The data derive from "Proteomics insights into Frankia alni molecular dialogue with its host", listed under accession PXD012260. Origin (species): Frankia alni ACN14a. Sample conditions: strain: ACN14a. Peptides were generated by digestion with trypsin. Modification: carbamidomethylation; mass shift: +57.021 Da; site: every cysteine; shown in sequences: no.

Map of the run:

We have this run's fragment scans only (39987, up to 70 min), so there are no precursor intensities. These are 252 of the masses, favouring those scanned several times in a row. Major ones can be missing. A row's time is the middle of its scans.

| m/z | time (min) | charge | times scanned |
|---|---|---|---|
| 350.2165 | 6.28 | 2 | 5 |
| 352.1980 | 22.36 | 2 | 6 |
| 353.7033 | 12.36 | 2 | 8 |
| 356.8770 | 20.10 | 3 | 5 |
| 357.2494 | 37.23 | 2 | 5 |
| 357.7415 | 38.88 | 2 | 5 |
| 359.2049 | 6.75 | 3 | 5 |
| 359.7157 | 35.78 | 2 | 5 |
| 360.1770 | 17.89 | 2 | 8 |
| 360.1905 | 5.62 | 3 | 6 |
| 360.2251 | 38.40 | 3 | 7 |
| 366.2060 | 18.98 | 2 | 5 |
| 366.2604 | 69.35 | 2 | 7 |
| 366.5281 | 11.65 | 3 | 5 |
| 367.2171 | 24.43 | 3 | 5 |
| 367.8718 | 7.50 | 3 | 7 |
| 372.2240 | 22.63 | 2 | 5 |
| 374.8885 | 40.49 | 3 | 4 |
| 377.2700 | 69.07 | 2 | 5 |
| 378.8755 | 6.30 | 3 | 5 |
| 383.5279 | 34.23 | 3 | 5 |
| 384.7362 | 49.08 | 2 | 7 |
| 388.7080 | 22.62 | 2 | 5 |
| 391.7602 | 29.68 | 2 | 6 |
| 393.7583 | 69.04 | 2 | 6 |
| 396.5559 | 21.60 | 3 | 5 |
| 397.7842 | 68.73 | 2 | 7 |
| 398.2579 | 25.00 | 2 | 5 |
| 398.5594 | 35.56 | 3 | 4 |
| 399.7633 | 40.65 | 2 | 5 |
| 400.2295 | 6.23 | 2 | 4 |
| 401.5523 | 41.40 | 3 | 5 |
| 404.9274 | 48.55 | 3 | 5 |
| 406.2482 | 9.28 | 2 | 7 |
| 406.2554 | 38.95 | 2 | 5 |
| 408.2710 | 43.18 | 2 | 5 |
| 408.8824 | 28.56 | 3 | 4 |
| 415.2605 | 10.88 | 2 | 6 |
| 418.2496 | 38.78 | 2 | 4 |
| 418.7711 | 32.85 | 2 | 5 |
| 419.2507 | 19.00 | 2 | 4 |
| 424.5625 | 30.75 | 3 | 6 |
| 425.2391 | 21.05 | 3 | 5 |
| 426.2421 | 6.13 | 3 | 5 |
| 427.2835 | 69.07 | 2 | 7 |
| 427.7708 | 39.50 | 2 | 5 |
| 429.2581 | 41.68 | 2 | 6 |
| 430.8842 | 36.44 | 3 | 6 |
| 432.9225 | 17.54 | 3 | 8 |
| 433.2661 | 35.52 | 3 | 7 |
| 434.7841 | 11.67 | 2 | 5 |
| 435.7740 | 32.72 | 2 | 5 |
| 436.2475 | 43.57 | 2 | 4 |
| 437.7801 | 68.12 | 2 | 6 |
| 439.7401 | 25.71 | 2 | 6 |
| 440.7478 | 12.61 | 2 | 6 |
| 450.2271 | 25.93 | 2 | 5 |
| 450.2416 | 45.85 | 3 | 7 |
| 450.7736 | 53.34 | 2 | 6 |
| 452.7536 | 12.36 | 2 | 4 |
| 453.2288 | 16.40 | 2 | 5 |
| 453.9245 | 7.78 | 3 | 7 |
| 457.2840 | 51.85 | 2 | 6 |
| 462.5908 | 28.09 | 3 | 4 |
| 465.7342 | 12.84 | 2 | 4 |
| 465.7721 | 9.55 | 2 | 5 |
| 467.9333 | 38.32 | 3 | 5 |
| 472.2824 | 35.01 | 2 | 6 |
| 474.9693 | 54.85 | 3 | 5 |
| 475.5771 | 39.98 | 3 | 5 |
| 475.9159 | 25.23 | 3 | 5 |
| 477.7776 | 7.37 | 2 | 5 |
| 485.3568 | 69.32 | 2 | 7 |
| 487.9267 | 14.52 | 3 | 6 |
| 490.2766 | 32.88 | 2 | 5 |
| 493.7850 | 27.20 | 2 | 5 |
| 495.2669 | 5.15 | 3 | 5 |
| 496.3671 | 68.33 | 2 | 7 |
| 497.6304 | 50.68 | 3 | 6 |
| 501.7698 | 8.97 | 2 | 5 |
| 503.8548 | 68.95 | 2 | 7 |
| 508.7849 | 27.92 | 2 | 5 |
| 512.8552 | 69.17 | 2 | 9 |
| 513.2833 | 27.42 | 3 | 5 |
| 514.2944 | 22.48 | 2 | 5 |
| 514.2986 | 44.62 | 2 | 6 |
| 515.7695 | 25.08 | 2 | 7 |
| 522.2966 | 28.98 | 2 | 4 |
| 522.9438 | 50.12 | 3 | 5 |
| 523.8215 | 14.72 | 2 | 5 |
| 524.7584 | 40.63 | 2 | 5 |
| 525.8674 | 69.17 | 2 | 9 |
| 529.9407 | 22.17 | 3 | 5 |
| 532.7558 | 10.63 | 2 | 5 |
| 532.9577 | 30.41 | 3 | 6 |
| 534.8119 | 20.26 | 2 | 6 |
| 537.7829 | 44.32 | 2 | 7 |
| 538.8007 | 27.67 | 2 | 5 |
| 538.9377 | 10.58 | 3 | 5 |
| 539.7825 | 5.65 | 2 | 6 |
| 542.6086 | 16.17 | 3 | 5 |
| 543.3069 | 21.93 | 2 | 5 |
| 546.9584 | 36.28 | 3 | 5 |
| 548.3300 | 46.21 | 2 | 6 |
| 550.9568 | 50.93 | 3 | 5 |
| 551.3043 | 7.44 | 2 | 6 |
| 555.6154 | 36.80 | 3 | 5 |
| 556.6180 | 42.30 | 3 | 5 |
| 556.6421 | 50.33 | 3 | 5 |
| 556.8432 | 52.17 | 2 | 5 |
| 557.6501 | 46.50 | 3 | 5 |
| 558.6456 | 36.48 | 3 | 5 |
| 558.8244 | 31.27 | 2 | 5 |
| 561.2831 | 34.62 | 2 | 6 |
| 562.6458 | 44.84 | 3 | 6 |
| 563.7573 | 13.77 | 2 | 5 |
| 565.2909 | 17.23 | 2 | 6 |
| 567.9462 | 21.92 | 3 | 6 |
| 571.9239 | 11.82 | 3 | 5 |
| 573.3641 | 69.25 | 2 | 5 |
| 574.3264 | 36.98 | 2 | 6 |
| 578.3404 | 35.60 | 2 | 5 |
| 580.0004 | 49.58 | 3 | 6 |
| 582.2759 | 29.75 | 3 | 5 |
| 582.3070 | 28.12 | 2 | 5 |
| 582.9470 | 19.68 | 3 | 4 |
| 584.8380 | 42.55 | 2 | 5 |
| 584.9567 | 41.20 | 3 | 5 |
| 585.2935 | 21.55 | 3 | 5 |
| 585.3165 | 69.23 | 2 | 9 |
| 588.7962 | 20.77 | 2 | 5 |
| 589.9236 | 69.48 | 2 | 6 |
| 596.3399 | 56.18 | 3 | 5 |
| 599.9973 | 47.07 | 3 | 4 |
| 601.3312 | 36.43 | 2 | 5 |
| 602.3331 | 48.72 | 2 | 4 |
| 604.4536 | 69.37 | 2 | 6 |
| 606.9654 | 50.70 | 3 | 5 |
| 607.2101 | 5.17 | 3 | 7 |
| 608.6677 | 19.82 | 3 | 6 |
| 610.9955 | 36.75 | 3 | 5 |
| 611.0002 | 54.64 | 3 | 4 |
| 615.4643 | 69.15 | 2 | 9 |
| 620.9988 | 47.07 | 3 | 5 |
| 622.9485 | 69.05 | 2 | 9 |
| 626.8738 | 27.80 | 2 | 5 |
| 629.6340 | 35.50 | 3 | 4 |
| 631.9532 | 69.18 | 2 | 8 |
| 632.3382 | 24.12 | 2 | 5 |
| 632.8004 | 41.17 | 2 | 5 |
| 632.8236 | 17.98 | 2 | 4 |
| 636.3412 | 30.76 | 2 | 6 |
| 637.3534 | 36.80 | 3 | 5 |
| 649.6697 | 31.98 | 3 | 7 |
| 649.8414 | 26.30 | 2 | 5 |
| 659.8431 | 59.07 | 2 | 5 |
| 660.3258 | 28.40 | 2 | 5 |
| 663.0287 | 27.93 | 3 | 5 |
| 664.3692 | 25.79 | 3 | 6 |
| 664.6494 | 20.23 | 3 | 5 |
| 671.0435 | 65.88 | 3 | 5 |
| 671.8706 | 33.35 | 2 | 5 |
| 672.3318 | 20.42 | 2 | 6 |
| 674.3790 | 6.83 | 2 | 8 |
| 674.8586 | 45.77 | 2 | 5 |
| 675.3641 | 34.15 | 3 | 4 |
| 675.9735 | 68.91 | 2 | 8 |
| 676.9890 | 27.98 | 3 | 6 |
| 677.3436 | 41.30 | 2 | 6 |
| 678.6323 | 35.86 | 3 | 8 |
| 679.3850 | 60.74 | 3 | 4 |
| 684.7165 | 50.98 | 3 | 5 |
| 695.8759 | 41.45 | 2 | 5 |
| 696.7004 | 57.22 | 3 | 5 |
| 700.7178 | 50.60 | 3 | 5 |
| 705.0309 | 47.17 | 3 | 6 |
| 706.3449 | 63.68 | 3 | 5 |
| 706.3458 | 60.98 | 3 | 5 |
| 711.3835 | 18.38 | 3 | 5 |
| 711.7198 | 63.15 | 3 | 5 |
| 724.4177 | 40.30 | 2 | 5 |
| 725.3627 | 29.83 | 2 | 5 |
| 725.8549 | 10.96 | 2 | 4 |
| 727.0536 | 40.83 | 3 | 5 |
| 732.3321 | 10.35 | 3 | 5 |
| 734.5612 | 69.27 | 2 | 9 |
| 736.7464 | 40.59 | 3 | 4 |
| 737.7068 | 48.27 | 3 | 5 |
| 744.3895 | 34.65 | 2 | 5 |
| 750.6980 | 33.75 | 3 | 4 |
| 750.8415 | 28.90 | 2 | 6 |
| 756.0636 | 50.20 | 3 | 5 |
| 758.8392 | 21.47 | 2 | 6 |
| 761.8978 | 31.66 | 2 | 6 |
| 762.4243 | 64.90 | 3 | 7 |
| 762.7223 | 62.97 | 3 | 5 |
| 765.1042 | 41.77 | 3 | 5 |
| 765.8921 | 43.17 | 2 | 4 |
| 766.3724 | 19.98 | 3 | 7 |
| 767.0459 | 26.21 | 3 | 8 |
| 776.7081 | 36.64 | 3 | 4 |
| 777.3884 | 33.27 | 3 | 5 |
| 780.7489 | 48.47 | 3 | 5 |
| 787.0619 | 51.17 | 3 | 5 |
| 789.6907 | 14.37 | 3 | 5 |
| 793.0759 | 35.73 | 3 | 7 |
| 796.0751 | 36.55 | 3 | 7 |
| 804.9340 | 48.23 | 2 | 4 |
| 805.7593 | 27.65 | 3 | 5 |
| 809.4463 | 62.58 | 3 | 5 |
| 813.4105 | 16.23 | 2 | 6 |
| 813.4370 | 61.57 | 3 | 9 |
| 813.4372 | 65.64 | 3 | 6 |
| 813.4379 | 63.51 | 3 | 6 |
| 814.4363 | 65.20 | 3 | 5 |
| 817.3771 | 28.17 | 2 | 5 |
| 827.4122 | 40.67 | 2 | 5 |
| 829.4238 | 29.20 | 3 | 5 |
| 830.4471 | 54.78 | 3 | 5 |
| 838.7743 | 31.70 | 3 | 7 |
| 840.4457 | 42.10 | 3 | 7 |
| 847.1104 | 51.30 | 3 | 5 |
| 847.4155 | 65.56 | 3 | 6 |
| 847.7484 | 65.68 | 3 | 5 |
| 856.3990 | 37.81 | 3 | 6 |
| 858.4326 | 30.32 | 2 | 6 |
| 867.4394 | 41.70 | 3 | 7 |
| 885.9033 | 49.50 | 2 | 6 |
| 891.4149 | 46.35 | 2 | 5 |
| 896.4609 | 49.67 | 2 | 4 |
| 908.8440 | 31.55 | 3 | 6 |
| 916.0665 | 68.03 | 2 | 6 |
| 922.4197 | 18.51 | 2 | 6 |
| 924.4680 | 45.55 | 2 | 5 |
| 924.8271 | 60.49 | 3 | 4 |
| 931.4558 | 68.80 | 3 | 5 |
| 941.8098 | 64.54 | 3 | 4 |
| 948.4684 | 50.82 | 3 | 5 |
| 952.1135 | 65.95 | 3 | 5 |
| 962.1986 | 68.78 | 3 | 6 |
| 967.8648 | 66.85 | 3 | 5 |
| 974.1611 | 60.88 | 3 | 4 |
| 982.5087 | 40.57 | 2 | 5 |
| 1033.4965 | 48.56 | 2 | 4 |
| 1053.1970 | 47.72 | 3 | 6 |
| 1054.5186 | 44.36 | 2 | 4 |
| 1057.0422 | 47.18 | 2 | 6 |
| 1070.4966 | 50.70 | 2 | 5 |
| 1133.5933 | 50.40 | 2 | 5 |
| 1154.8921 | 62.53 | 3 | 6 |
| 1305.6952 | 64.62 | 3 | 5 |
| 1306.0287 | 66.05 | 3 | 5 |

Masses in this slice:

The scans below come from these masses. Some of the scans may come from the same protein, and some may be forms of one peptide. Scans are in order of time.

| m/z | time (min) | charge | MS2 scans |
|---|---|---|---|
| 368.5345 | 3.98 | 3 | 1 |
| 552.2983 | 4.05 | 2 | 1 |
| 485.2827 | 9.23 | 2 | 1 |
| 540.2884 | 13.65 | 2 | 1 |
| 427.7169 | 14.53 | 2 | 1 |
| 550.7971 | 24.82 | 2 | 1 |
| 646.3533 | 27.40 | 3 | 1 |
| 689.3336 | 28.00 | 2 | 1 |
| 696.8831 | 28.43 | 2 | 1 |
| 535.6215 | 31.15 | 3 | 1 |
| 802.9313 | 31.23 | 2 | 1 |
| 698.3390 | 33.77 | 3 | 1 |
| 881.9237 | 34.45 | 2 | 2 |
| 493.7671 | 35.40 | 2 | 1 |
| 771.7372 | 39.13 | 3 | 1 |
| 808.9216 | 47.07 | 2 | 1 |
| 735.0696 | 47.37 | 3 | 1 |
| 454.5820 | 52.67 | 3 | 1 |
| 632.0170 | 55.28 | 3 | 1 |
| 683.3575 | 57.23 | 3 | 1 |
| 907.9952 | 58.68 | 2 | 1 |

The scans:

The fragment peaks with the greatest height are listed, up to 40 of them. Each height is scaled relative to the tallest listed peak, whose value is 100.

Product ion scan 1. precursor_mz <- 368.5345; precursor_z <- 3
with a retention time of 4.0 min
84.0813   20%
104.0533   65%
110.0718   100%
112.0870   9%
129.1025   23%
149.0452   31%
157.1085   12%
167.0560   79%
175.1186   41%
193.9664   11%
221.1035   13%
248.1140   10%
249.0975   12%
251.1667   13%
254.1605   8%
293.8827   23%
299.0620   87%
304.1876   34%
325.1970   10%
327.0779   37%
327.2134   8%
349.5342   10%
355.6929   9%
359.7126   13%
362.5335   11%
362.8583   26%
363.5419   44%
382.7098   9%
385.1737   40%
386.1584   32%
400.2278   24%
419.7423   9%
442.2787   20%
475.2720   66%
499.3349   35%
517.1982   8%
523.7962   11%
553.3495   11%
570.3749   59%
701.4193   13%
Best candidate: QHHMAVRPK
Est. probability: 0.99
Marked peaks:
- imm. K-NH3, 84.0813
- imm. M, 104.0533
- imm. H, 110.0718
- imm. R-NH3, 112.0870
- y1-H2O, 129.1025
- b2-H2O, 248.1140
- b2-NH3, 249.0975
- int. AVR, 327.2134
- p-H2O^3+, 362.5335
- p-NH3^3+, 362.8583
- b3-H2O, 385.1737
- b3-NH3, 386.1584
- y7^2+, 419.7423
- y4, 499.3349
- b4-NH3, 517.1982
- y5-NH3, 553.3495
- y5, 570.3749
- y6, 701.4193

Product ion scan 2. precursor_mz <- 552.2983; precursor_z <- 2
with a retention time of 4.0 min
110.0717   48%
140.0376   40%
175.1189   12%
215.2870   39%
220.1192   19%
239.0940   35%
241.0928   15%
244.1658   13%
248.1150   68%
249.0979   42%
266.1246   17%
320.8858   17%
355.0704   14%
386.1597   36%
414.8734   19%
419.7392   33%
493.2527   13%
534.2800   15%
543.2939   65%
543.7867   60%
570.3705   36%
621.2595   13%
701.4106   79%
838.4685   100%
The same neutral mass as scan 1, in a different charge state and at about the same time. Recurring here: that scan's y5, y6 and y7^2+.
Best candidate: QHHMAVRPK
Est. probability: 0.99
Marked peaks:
- imm. H, 110.0717
- y2, 244.1658
- b2-H2O, 248.1150
- b2-NH3, 249.0979
- b2, 266.1246
- b3-NH3, 386.1597
- y7^2+, 419.7392
- p-H2O^2+, 543.2939
- p-NH3^2+, 543.7867
- y5, 570.3705
- y6, 701.4106
- y7, 838.4685

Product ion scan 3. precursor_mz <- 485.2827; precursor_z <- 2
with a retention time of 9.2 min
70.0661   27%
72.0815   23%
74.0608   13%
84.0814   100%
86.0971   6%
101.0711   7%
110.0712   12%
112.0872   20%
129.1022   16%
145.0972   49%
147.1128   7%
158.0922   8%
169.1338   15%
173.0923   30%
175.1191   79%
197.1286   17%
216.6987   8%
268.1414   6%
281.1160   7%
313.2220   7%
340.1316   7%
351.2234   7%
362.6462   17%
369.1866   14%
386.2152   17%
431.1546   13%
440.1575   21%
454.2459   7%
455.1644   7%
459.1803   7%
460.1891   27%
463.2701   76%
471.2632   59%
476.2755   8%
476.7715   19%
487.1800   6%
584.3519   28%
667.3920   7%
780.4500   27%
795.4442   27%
Best candidate: TAGRIPAQR
Est. probability: 0.99
Marked peaks:
- imm. P, 70.0661
- a1, 74.0608
- imm. L/I, 86.0971
- imm. Q, 101.0711
- imm. R-NH3, 112.0872
- a2, 145.0972
- y1-NH3, 158.0922
- b2, 173.0923
- y1, 175.1191
- b4-NH3, 369.1866
- b4, 386.2152
- y4-NH3, 454.2459
- y4, 471.2632
- p-H2O^2+, 476.2755
- p-NH3^2+, 476.7715
- y5, 584.3519
- b7, 667.3920
- y7-NH3, 780.4500
- b8, 795.4442

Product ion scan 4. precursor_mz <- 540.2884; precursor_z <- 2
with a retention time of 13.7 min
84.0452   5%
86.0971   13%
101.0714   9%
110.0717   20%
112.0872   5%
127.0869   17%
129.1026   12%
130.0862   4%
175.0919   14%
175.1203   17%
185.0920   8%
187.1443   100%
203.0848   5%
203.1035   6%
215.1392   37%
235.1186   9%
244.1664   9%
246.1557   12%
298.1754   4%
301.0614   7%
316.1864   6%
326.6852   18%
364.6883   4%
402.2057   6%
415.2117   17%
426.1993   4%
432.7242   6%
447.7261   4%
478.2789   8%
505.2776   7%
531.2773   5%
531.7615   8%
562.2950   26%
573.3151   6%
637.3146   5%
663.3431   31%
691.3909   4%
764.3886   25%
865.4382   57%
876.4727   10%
Best candidate: TLTTTGGTATR
Est. probability: 0.99
Marked peaks:
- imm. L/I, 86.0971
- imm. R-NH3, 112.0872
- y1, 175.1203
- int. TT-H2O, 185.0920
- a2, 187.1443
- int. TT, 203.1035
- b2, 215.1392
- b3-H2O, 298.1754
- b3, 316.1864
- y5, 505.2776
- y6, 562.2950
- y7, 663.3431
- y8, 764.3886
- y9, 865.4382

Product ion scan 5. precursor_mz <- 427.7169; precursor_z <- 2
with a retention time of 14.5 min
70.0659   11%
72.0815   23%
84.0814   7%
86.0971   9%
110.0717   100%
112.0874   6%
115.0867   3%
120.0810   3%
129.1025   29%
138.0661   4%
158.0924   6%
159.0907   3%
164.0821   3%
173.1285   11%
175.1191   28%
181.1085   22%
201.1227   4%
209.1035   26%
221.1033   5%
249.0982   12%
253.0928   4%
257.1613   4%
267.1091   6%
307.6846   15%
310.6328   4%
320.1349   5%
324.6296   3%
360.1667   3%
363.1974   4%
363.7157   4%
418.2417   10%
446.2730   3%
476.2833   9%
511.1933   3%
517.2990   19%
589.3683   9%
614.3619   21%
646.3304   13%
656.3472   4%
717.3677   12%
Best candidate: HAEGWVR
Est. probability: 0.98
Marked peaks:
- imm. V, 72.0815
- imm. H, 110.0717
- imm. R-NH3, 112.0874
- y1-NH3, 158.0924
- imm. W, 159.0907
- y1, 175.1191
- a2, 181.1085
- b2, 209.1035
- y2-NH3, 257.1613
- b3-H2O, 320.1349
- y5, 646.3304
- y6, 717.3677

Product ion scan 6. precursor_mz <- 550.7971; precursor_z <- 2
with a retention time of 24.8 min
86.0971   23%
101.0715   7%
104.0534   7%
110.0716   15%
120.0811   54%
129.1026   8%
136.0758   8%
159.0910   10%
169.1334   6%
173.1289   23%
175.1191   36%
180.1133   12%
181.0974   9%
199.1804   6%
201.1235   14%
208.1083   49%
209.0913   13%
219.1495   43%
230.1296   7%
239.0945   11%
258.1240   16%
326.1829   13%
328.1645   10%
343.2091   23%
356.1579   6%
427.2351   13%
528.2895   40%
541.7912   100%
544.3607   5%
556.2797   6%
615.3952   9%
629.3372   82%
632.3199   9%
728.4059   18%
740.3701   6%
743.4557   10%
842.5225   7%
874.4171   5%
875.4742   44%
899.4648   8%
Best candidate: QPFVTGQPAR
Est. probability: 0.99
Marked peaks:
- a1, 101.0715
- imm. F, 120.0811
- int. VT-CO, 173.1289
- y1, 175.1191
- int. VT, 201.1235
- b2-H2O, 208.1083
- b2-NH3, 209.0913
- y3-NH3, 326.1829
- y3, 343.2091
- b3-NH3, 356.1579
- y5, 528.2895
- p-H2O^2+, 541.7912
- b5-NH3, 556.2797
- y6, 629.3372
- y7, 728.4059
- b7-H2O, 740.3701
- y8, 875.4742
Further peaks fit a co-eluting peptide: WAVQAAAVRK, charge 2, m/z 550.32; its peaks: b2 258.1240, y5 544.3607, y6 615.3952, y7 743.4557, y8 842.5225

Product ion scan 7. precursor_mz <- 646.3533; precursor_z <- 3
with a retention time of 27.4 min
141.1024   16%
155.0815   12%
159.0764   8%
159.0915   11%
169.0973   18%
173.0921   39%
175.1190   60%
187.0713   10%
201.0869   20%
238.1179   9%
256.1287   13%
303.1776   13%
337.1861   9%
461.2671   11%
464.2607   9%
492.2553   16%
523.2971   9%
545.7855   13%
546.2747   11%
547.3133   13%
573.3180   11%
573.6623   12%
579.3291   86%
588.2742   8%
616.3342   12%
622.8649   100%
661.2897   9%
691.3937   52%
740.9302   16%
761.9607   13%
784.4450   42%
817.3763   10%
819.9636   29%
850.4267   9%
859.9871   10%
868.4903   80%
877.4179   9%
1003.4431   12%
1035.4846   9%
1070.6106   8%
Best candidate: AEPASVHPALRPGLHLDR as its M+1 isotope
Est. probability: 0.90
Marked peaks:
- int. PA-CO, 141.1024
- int. PG, 155.0815
- int. AS, 159.0764
- int. PA, 169.0973
- a2, 173.0921
- y1, 175.1190
- b2, 201.0869
- int. PAS-H2O, 238.1179
- int. PAS, 256.1287
- int. PASVH, 492.2553
- y16^3+, 579.3291
- y11^2+, 622.8649
- y12^2+, 691.3937
- y13^2+, 740.9302
- y14^2+, 784.4450
- y15^2+, 819.9636
- y16^2+, 868.4903

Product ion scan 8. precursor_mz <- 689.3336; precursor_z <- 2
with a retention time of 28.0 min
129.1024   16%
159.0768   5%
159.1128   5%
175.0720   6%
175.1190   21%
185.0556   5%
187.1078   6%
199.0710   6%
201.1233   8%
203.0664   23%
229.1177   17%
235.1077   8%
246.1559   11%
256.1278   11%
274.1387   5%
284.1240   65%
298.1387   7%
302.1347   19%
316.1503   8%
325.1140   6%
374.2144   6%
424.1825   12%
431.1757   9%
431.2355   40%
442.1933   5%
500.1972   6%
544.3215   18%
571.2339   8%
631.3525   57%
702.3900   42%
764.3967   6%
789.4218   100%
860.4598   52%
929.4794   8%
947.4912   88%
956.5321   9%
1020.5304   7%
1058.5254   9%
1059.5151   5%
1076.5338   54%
Best candidate: DSVESASASIGQAR
Est. probability: 0.99
Marked peaks:
- int. SA, 159.0768
- int. SV-CO, 159.1128
- a2, 175.0720
- y1, 175.1190
- b2-H2O, 185.0556
- int. SV, 187.1078
- int. SI, 201.1233
- b2, 203.0664
- int. VE, 229.1177
- y2, 246.1559
- a3, 274.1387
- b3-H2O, 284.1240
- int. SVE-H2O, 298.1387
- b3, 302.1347
- int. SVE, 316.1503
- y3, 374.2144
- b4, 431.1757
- y4, 431.2355
- b5-H2O, 500.1972
- y5, 544.3215
- b6-H2O, 571.2339
- y6, 631.3525
- y7, 702.3900
- y8, 789.4218
- y9, 860.4598
- y10-H2O, 929.4794
- y10, 947.4912
- y11-H2O, 1058.5254
- y11-NH3, 1059.5151
- y11, 1076.5338

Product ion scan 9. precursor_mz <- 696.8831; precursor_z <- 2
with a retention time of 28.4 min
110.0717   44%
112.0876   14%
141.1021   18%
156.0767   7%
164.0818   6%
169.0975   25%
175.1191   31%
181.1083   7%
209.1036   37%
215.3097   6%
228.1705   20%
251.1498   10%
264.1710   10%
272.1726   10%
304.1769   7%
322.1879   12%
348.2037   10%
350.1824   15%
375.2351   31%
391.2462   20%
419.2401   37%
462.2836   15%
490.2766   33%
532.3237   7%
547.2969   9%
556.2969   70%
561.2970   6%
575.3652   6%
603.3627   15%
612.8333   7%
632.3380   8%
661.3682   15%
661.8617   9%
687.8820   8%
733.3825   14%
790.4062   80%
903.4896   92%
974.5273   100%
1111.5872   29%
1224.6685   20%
Best candidate: APLHALGTAADTVR
Est. probability: 0.99
Marked peaks:
- imm. H, 110.0717
- imm. R-NH3, 112.0876
- a2, 141.1021
- b2, 169.0975
- y1, 175.1191
- int. HA-CO, 181.1083
- int. HA, 209.1036
- int. LH, 251.1498
- b3-H2O, 264.1710
- int. LHA, 322.1879
- int. PLH, 348.2037
- y3, 375.2351
- a4, 391.2462
- b4, 419.2401
- a5, 462.2836
- b5, 490.2766
- int. PLHAL, 532.3237
- y11-H2O^2+, 547.2969
- y11^2+, 556.2969
- y5, 561.2970
- a6, 575.3652
- b6, 603.3627
- y12^2+, 612.8333
- y6, 632.3380
- y13^2+, 661.3682
- p-H2O^2+, 687.8820
- y7, 733.3825
- y8, 790.4062
- y10, 974.5273
- y11, 1111.5872
- y12, 1224.6685

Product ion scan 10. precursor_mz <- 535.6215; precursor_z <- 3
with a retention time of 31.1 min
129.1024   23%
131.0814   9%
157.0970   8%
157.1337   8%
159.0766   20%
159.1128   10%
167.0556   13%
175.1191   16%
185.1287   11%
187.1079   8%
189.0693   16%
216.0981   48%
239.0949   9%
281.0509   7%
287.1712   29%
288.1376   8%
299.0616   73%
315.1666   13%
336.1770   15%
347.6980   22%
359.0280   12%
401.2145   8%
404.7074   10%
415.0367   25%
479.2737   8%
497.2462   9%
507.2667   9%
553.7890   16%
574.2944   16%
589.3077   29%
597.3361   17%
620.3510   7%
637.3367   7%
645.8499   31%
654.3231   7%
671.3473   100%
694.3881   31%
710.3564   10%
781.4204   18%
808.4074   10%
Best candidate: TGGVLALANHPPSGASR
Est. probability: 0.99
Marked peaks:
- int. GV-CO, 129.1024
- a2, 131.0814
- int. GV, 157.0970
- int. LA-CO, 157.1337
- b2, 159.0766
- y1, 175.1191
- int. LA, 185.1287
- b3, 216.0981
- a4, 287.1712
- b4, 315.1666
- y7^2+, 336.1770
- y8^2+, 404.7074
- y10^2+, 497.2462
- y11^2+, 553.7890
- y6, 574.2944
- y12^2+, 589.3077
- y13-NH3^2+, 637.3367
- y13^2+, 645.8499
- y7-NH3, 654.3231
- y7, 671.3473
- y8, 808.4074
Further peaks fit a co-eluting peptide: MGVSPPVPER, charge 2, m/z 534.78; its peaks: b2 189.0693, b3 288.1376, y3 401.2145, y5 597.3361, y6 694.3881, y7 781.4204

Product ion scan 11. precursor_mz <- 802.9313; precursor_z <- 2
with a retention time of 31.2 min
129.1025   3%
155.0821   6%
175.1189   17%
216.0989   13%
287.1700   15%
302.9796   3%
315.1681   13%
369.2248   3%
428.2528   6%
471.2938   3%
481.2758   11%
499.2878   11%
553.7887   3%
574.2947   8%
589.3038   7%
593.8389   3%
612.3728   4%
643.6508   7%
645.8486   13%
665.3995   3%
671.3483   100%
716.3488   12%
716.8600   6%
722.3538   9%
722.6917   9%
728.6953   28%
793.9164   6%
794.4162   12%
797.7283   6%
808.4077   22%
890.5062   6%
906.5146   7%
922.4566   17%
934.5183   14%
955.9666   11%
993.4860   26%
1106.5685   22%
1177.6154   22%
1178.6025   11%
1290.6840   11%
Same neutral mass as scan 10, at another charge and at about the same time. The peaks in common include that scan's b4, y1, y6, y7, y8, y11^2+, y12^2+ and y13^2+.
Best candidate: TGGVLALANHPPSGASR
Est. probability: 0.99
Marked peaks:
- y1, 175.1189
- b3, 216.0989
- a4, 287.1700
- b4, 315.1681
- b5, 428.2528
- a6, 471.2938
- b6-H2O, 481.2758
- b6, 499.2878
- y11^2+, 553.7887
- y6, 574.2947
- y12^2+, 589.3038
- b7, 612.3728
- y13^2+, 645.8486
- b8-H2O, 665.3995
- y7, 671.3483
- p-H2O^2+, 793.9164
- p-NH3^2+, 794.4162
- y8, 808.4077
- a10, 906.5146
- y9, 922.4566
- b10, 934.5183
- y10, 993.4860
- y11, 1106.5685
- y12, 1177.6154
- y13, 1290.6840

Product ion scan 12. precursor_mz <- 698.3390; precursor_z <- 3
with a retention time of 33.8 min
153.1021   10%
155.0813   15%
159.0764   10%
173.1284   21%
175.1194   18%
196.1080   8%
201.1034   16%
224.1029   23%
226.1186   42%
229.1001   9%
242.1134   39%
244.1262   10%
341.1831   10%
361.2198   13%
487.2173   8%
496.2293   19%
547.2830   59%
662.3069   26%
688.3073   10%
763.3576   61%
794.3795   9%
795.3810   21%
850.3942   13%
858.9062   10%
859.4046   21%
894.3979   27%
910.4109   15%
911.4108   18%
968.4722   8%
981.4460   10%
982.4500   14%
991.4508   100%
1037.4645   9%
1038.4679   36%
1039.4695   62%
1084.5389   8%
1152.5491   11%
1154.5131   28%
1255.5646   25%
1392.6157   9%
Best candidate: GTTVQTLHTYPMTDGESVR
Est. probability: 0.99
Marked peaks:
- b2, 159.0764
- y1, 175.1194
- int. PM-CO, 201.1034
- int. PM, 229.1001
- b3-H2O, 242.1134
- b4-H2O, 341.1831
- y3, 361.2198
- y9^2+, 496.2293
- y5, 547.2830
- y6, 662.3069
- y12-NH3^2+, 688.3073
- y7, 763.3576
- y15-H2O^2+, 858.9062
- y8, 894.3979
- b17^2+, 910.4109
- y9, 991.4508
- b10-H2O, 1084.5389
- y10, 1154.5131
- y11, 1255.5646
- y12, 1392.6157

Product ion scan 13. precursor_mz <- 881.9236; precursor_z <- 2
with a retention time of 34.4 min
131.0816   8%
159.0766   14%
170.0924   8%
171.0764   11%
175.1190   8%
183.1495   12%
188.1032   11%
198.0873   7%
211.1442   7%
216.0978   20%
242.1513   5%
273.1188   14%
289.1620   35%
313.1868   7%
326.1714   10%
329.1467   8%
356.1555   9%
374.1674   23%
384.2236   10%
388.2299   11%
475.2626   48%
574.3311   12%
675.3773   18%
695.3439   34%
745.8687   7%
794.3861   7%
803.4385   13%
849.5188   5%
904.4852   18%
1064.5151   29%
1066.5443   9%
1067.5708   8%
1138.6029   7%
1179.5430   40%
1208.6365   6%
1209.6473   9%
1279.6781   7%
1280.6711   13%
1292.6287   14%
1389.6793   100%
Best candidate: SANTPLDCTQTVSVGGR
Est. probability: 0.99
Marked peaks:
- a2, 131.0816
- b2, 159.0766
- y1, 175.1190
- int. PL-CO, 183.1495
- int. NT-CO, 188.1032
- int. NT-H2O, 198.0873
- int. PL, 211.1442
- int. NT, 216.0978
- b3, 273.1188
- y3, 289.1620
- int. PLD, 326.1714
- b4-H2O, 356.1555
- b4, 374.1674
- y4, 388.2299
- y5, 475.2626
- y6, 574.3311
- y7, 675.3773
- y13^2+, 695.3439
- y14^2+, 745.8687
- y8, 803.4385
- y9, 904.4852
- y10, 1064.5151
- y11, 1179.5430
- y12, 1292.6287
- y13, 1389.6793

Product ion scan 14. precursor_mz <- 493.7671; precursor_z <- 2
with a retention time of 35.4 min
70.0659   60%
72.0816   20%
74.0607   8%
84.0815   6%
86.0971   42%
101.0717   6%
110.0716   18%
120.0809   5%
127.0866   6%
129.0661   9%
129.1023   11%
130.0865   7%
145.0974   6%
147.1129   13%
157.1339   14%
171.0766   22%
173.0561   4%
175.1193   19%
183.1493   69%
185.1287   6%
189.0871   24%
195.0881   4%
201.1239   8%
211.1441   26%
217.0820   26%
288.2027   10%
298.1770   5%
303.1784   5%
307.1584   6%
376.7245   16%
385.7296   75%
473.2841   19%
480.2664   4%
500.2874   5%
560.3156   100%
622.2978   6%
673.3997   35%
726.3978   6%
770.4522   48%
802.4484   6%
Best candidate: TDPLSGLQR
Est. probability: 0.99
Marked peaks:
- imm. P, 70.0659
- a1, 74.0607
- imm. L/I, 86.0971
- imm. Q, 101.0717
- y1, 175.1193
- int. PL-CO, 183.1493
- a2, 189.0871
- int. LS, 201.1239
- int. PL, 211.1441
- b2, 217.0820
- int. PLS, 298.1770
- y2, 303.1784
- y7-H2O^2+, 376.7245
- y7^2+, 385.7296
- y4, 473.2841
- y5, 560.3156
- y6, 673.3997
- y7, 770.4522

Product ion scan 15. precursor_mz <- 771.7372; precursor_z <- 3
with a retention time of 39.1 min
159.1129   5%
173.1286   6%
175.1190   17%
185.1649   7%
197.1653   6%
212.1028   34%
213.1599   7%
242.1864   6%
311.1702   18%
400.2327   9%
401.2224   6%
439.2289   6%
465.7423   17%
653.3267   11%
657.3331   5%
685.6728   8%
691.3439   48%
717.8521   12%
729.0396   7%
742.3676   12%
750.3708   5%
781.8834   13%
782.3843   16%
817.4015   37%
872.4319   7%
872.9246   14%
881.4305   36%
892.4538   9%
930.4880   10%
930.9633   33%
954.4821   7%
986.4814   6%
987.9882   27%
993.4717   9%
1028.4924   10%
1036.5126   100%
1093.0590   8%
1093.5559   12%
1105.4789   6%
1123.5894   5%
Best candidate: KLPNVQAQEFLDESSRAPGAR
Est. probability: 0.99
Marked peaks:
- y1, 175.1190
- int. PN, 212.1028
- b2, 242.1864
- int. PNV, 311.1702
- y4, 400.2327
- y8^2+, 401.2224
- int. PNVQ, 439.2289
- y9^2+, 465.7423
- y12^2+, 653.3267
- y19^3+, 691.3439
- y13^2+, 717.8521
- y20^3+, 729.0396
- y14^2+, 781.8834
- y14^2+ M+1, 782.3843
- y15^2+, 817.4015
- y16-H2O^2+, 872.4319
- y16-NH3^2+, 872.9246
- y16^2+, 881.4305
- y17^2+, 930.9633
- y18^2+, 987.9882
- y19^2+, 1036.5126
- y20^2+, 1093.0590
- y20^2+ M+1, 1093.5559

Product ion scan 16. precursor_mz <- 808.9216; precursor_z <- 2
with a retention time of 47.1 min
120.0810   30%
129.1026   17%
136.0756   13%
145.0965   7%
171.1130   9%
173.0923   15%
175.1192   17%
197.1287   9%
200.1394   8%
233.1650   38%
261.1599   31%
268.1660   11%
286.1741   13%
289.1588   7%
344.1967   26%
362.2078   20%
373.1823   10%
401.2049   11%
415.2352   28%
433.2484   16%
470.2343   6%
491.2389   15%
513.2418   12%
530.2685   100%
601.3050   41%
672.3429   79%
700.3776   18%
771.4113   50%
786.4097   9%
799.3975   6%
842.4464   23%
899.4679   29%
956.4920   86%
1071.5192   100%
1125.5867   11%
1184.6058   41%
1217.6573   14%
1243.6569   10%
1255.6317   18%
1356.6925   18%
Best candidate: FLTALDGGAVAAPGSGGR
Est. probability: 0.99
Marked peaks:
- imm. F, 120.0810
- int. TA-CO, 145.0965
- int. AV, 171.1130
- int. TA, 173.0923
- y1, 175.1192
- a2, 233.1650
- b2, 261.1599
- int. LTA-H2O, 268.1660
- int. LTA, 286.1741
- y3, 289.1588
- b3-H2O, 344.1967
- b3, 362.2078
- int. TALD, 401.2049
- b4-H2O, 415.2352
- b4, 433.2484
- y12-NH3^2+, 470.2343
- y6-NH3, 513.2418
- y6, 530.2685
- y7, 601.3050
- y8, 672.3429
- y9, 771.4113
- y10, 842.4464
- y11, 899.4679
- y12, 956.4920
- y13, 1071.5192
- y14, 1184.6058
- y15, 1255.6317
- y16, 1356.6925

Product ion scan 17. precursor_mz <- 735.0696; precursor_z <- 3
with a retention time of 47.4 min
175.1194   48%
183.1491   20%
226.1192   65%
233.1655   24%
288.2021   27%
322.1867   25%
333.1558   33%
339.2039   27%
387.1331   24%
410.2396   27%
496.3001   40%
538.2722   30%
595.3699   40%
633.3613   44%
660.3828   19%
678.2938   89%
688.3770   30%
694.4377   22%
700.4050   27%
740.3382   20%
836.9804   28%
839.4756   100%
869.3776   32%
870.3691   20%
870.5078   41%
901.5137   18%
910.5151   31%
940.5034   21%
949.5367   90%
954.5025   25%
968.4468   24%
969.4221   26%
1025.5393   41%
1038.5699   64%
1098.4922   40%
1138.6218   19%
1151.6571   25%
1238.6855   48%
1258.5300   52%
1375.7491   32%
Best candidate: AAYPQLALHSLGASEVVHIAR
Est. probability: 0.99
Marked peaks:
- y1, 175.1194
- int. ALH, 322.1867
- int. PQL, 339.2039
- int. PQLA, 410.2396
- y4, 496.3001
- y5, 595.3699
- y18^3+, 633.3613
- int. PQLALH, 660.3828
- y13^2+, 688.3770
- y6, 694.4377
- y16^2+, 836.9804
- y8, 910.5151
- y18^2+, 949.5367
- y10, 1038.5699
- y11, 1151.6571
- y12, 1238.6855
- y13, 1375.7491

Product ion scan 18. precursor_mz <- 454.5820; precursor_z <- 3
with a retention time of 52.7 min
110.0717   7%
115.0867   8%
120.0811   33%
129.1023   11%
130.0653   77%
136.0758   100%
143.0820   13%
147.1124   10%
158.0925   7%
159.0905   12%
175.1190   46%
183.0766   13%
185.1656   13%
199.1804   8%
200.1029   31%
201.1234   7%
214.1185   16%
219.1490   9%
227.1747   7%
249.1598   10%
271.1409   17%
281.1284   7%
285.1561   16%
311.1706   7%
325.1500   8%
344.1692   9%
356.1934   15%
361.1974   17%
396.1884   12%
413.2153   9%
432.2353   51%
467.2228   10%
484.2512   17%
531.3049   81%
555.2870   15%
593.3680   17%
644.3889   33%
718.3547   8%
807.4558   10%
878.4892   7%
Best candidate: AQAAAAAYLVAWR
Est. probability: 0.99
Marked peaks:
- int. AA-CO, 115.0867
- imm. Y, 136.0758
- int. AA, 143.0820
- y1-NH3, 158.0925
- imm. W, 159.0905
- y1, 175.1190
- b2-NH3, 183.0766
- b2, 200.1029
- int. AAA, 214.1185
- b3, 271.1409
- int. AAAA, 285.1561
- b4-NH3, 325.1500
- y2-NH3, 344.1692
- y2, 361.1974
- b5-NH3, 396.1884
- b5, 413.2153
- y3, 432.2353
- b6-NH3, 467.2228
- b6, 484.2512
- y4, 531.3049
- b7, 555.2870
- y5, 644.3889
- b8, 718.3547
- y6, 807.4558
- y7, 878.4892

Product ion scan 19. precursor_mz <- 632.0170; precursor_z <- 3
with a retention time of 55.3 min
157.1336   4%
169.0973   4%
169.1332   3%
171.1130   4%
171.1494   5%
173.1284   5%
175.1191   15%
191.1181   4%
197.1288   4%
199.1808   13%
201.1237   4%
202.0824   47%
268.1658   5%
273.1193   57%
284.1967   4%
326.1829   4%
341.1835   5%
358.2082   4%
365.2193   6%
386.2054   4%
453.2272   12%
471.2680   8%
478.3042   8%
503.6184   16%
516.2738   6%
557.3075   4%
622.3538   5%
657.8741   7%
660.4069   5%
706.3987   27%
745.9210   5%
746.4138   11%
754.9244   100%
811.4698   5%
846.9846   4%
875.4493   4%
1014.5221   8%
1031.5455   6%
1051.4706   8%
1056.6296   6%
Best candidate: SNAIPPAVLPPLRDFMR
Est. probability: 0.99
Marked peaks:
- int. PA, 169.0973
- int. AV, 171.1130
- y1, 175.1191
- b2, 202.0824
- int. PAV, 268.1658
- b3, 273.1193
- int. AVL, 284.1967
- a4, 358.2082
- int. PPAV, 365.2193
- b4, 386.2054
- y3, 453.2272
- int. PPAVL, 478.3042
- y8^2+, 516.2738
- y10^2+, 622.3538
- y11^2+, 657.8741
- y12^2+, 706.3987
- y13-H2O^2+, 745.9210
- y13-NH3^2+, 746.4138
- y13^2+, 754.9244
- y14^2+, 811.4698
- y15^2+, 846.9846
- y8-NH3, 1014.5221
- y8, 1031.5455

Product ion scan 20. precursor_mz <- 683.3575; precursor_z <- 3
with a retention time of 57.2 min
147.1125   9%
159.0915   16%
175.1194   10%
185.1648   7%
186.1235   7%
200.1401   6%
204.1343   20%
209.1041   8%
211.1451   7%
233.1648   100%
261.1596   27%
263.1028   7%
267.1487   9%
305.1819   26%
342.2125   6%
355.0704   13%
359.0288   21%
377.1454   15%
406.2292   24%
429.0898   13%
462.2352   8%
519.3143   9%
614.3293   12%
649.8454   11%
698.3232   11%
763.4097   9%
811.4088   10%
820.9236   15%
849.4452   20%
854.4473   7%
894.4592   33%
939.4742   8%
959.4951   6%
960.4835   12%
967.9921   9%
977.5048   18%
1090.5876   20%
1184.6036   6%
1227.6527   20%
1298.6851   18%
Best candidate: LFFDNIAHLQGSWLTTGK
Est. probability: 0.99
Marked peaks:
- y1, 147.1125
- imm. W, 159.0915
- y2-H2O, 186.1235
- y2, 204.1343
- int. AH, 209.1041
- a2, 233.1648
- b2, 261.1596
- int. FD, 263.1028
- y3, 305.1819
- int. FDN, 377.1454
- y4, 406.2292
- y5, 519.3143
- y11^2+, 614.3293
- y12^2+, 649.8454
- y14^2+, 763.4097
- y15^2+, 820.9236
- y8, 849.4452
- y16^2+, 894.4592
- y9-H2O, 959.4951
- y9-NH3, 960.4835
- y17^2+, 967.9921
- y9, 977.5048
- y10, 1090.5876
- y11, 1227.6527
- y12, 1298.6851

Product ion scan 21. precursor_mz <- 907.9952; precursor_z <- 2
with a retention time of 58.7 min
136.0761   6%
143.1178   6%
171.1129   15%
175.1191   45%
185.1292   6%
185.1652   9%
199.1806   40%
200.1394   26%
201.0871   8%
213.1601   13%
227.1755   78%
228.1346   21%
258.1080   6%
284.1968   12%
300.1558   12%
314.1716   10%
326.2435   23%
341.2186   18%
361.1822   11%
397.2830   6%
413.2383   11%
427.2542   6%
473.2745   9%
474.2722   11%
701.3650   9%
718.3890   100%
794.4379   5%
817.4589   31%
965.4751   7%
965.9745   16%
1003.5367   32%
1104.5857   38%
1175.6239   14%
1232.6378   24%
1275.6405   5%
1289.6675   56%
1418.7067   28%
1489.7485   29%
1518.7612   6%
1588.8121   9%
Best candidate: ILVAEGGATWVPFLADR
Est. probability: 0.99
Marked peaks:
- int. VA-CO, 143.1178
- int. VA, 171.1129
- y1, 175.1191
- int. LA, 185.1292
- int. LV-CO, 185.1652
- a2, 199.1806
- int. AE, 201.0871
- int. LV, 213.1601
- b2, 227.1755
- int. AEG, 258.1080
- int. LVA, 284.1968
- int. VAE, 300.1558
- b3, 326.2435
- y3, 361.1822
- b4, 397.2830
- int. LVAE, 413.2383
- y4, 474.2722
- y6-NH3, 701.3650
- y6, 718.3890
- b9-H2O, 794.4379
- y7, 817.4589
- y8, 1003.5367
- y9, 1104.5857
- y10, 1175.6239
- y11, 1232.6378
- y12, 1289.6675
- y13, 1418.7067
- y14, 1489.7485
- y15, 1588.8121

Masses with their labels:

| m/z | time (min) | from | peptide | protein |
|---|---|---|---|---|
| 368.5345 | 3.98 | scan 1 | QHHMAVRPK | Amidohydrolase-related domain-containing protein (Q0RG69) |
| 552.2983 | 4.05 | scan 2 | QHHMAVRPK | Amidohydrolase-related domain-containing protein (Q0RG69) |
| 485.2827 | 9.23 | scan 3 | TAGRIPAQR | mqnC |
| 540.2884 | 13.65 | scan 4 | TLTTTGGTATR | Penicillin-binding protein transpeptidase domain-containing protein (Q0RDI5) |
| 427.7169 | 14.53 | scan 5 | HAEGWVR | mqnC |
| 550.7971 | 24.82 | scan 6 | QPFVTGQPAR | Penicillin-binding protein transpeptidase domain-containing protein (Q0RDI5) |
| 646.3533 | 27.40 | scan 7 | AEPASVHPALRPGLHLDR as its M+1 isotope | Penicillin-binding protein transpeptidase domain-containing protein (Q0RDI5) |
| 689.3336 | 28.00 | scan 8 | DSVESASASIGQAR | Penicillin-binding protein transpeptidase domain-containing protein (Q0RDI5) |
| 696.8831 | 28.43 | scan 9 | APLHALGTAADTVR | mqnC |
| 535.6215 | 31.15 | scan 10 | TGGVLALANHPPSGASR | Penicillin-binding protein transpeptidase domain-containing protein (Q0RDI5) |
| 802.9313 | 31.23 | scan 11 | TGGVLALANHPPSGASR | Penicillin-binding protein transpeptidase domain-containing protein (Q0RDI5) |
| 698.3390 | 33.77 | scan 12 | GTTVQTLHTYPMTDGESVR | Penicillin-binding protein transpeptidase domain-containing protein (Q0RDI5) |
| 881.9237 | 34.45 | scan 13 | SANTPLDCTQTVSVGGR | Penicillin-binding protein transpeptidase domain-containing protein (Q0RDI5) |
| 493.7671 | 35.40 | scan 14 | TDPLSGLQR | Penicillin-binding protein transpeptidase domain-containing protein (Q0RDI5) |
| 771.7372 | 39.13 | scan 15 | KLPNVQAQEFLDESSRAPGAR | Amidohydrolase-related domain-containing protein (Q0RG69) |
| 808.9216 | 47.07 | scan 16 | FLTALDGGAVAAPGSGGR | Penicillin-binding protein transpeptidase domain-containing protein (Q0RDI5) |
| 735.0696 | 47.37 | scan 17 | AAYPQLALHSLGASEVVHIAR | mqnC |
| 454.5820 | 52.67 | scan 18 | AQAAAAAYLVAWR | Penicillin-binding protein transpeptidase domain-containing protein (Q0RDI5) |
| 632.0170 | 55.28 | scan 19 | SNAIPPAVLPPLRDFMR | Penicillin-binding protein transpeptidase domain-containing protein (Q0RDI5) |
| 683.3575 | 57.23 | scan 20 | LFFDNIAHLQGSWLTTGK | mqnC |
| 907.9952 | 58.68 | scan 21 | ILVAEGGATWVPFLADR | Amidohydrolase-related domain-containing protein (Q0RG69) |

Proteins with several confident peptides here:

- Scans 1, 2, 15 and 21: 3 peptides of Amidohydrolase-related domain-containing protein (FRAAL4879, Q0RG69). These scans cover residues 62-82, 259-275 and 282-290 of its 381 residues.
- Scans 3, 5, 9, 17 and 20: 5 peptides of Cyclic dehypoxanthine futalosine synthase (mqnC, Q0RRX5). These scans cover residues 35-48, 86-92, 136-156, 284-301 and 345-353 of its 390 residues.
- Scans 4, 6, 7, 8, 10, 11, 12, 13, 14, 16, 18 and 19: 11 peptides of Penicillin-binding protein transpeptidase domain-containing protein (FRAAL5852, Q0RDI5). These scans cover residues 28-51, 184-201, 233-241, 261-279, 311-327, 353-369, 437-450, 472-498 and 566-583 of its 583 residues.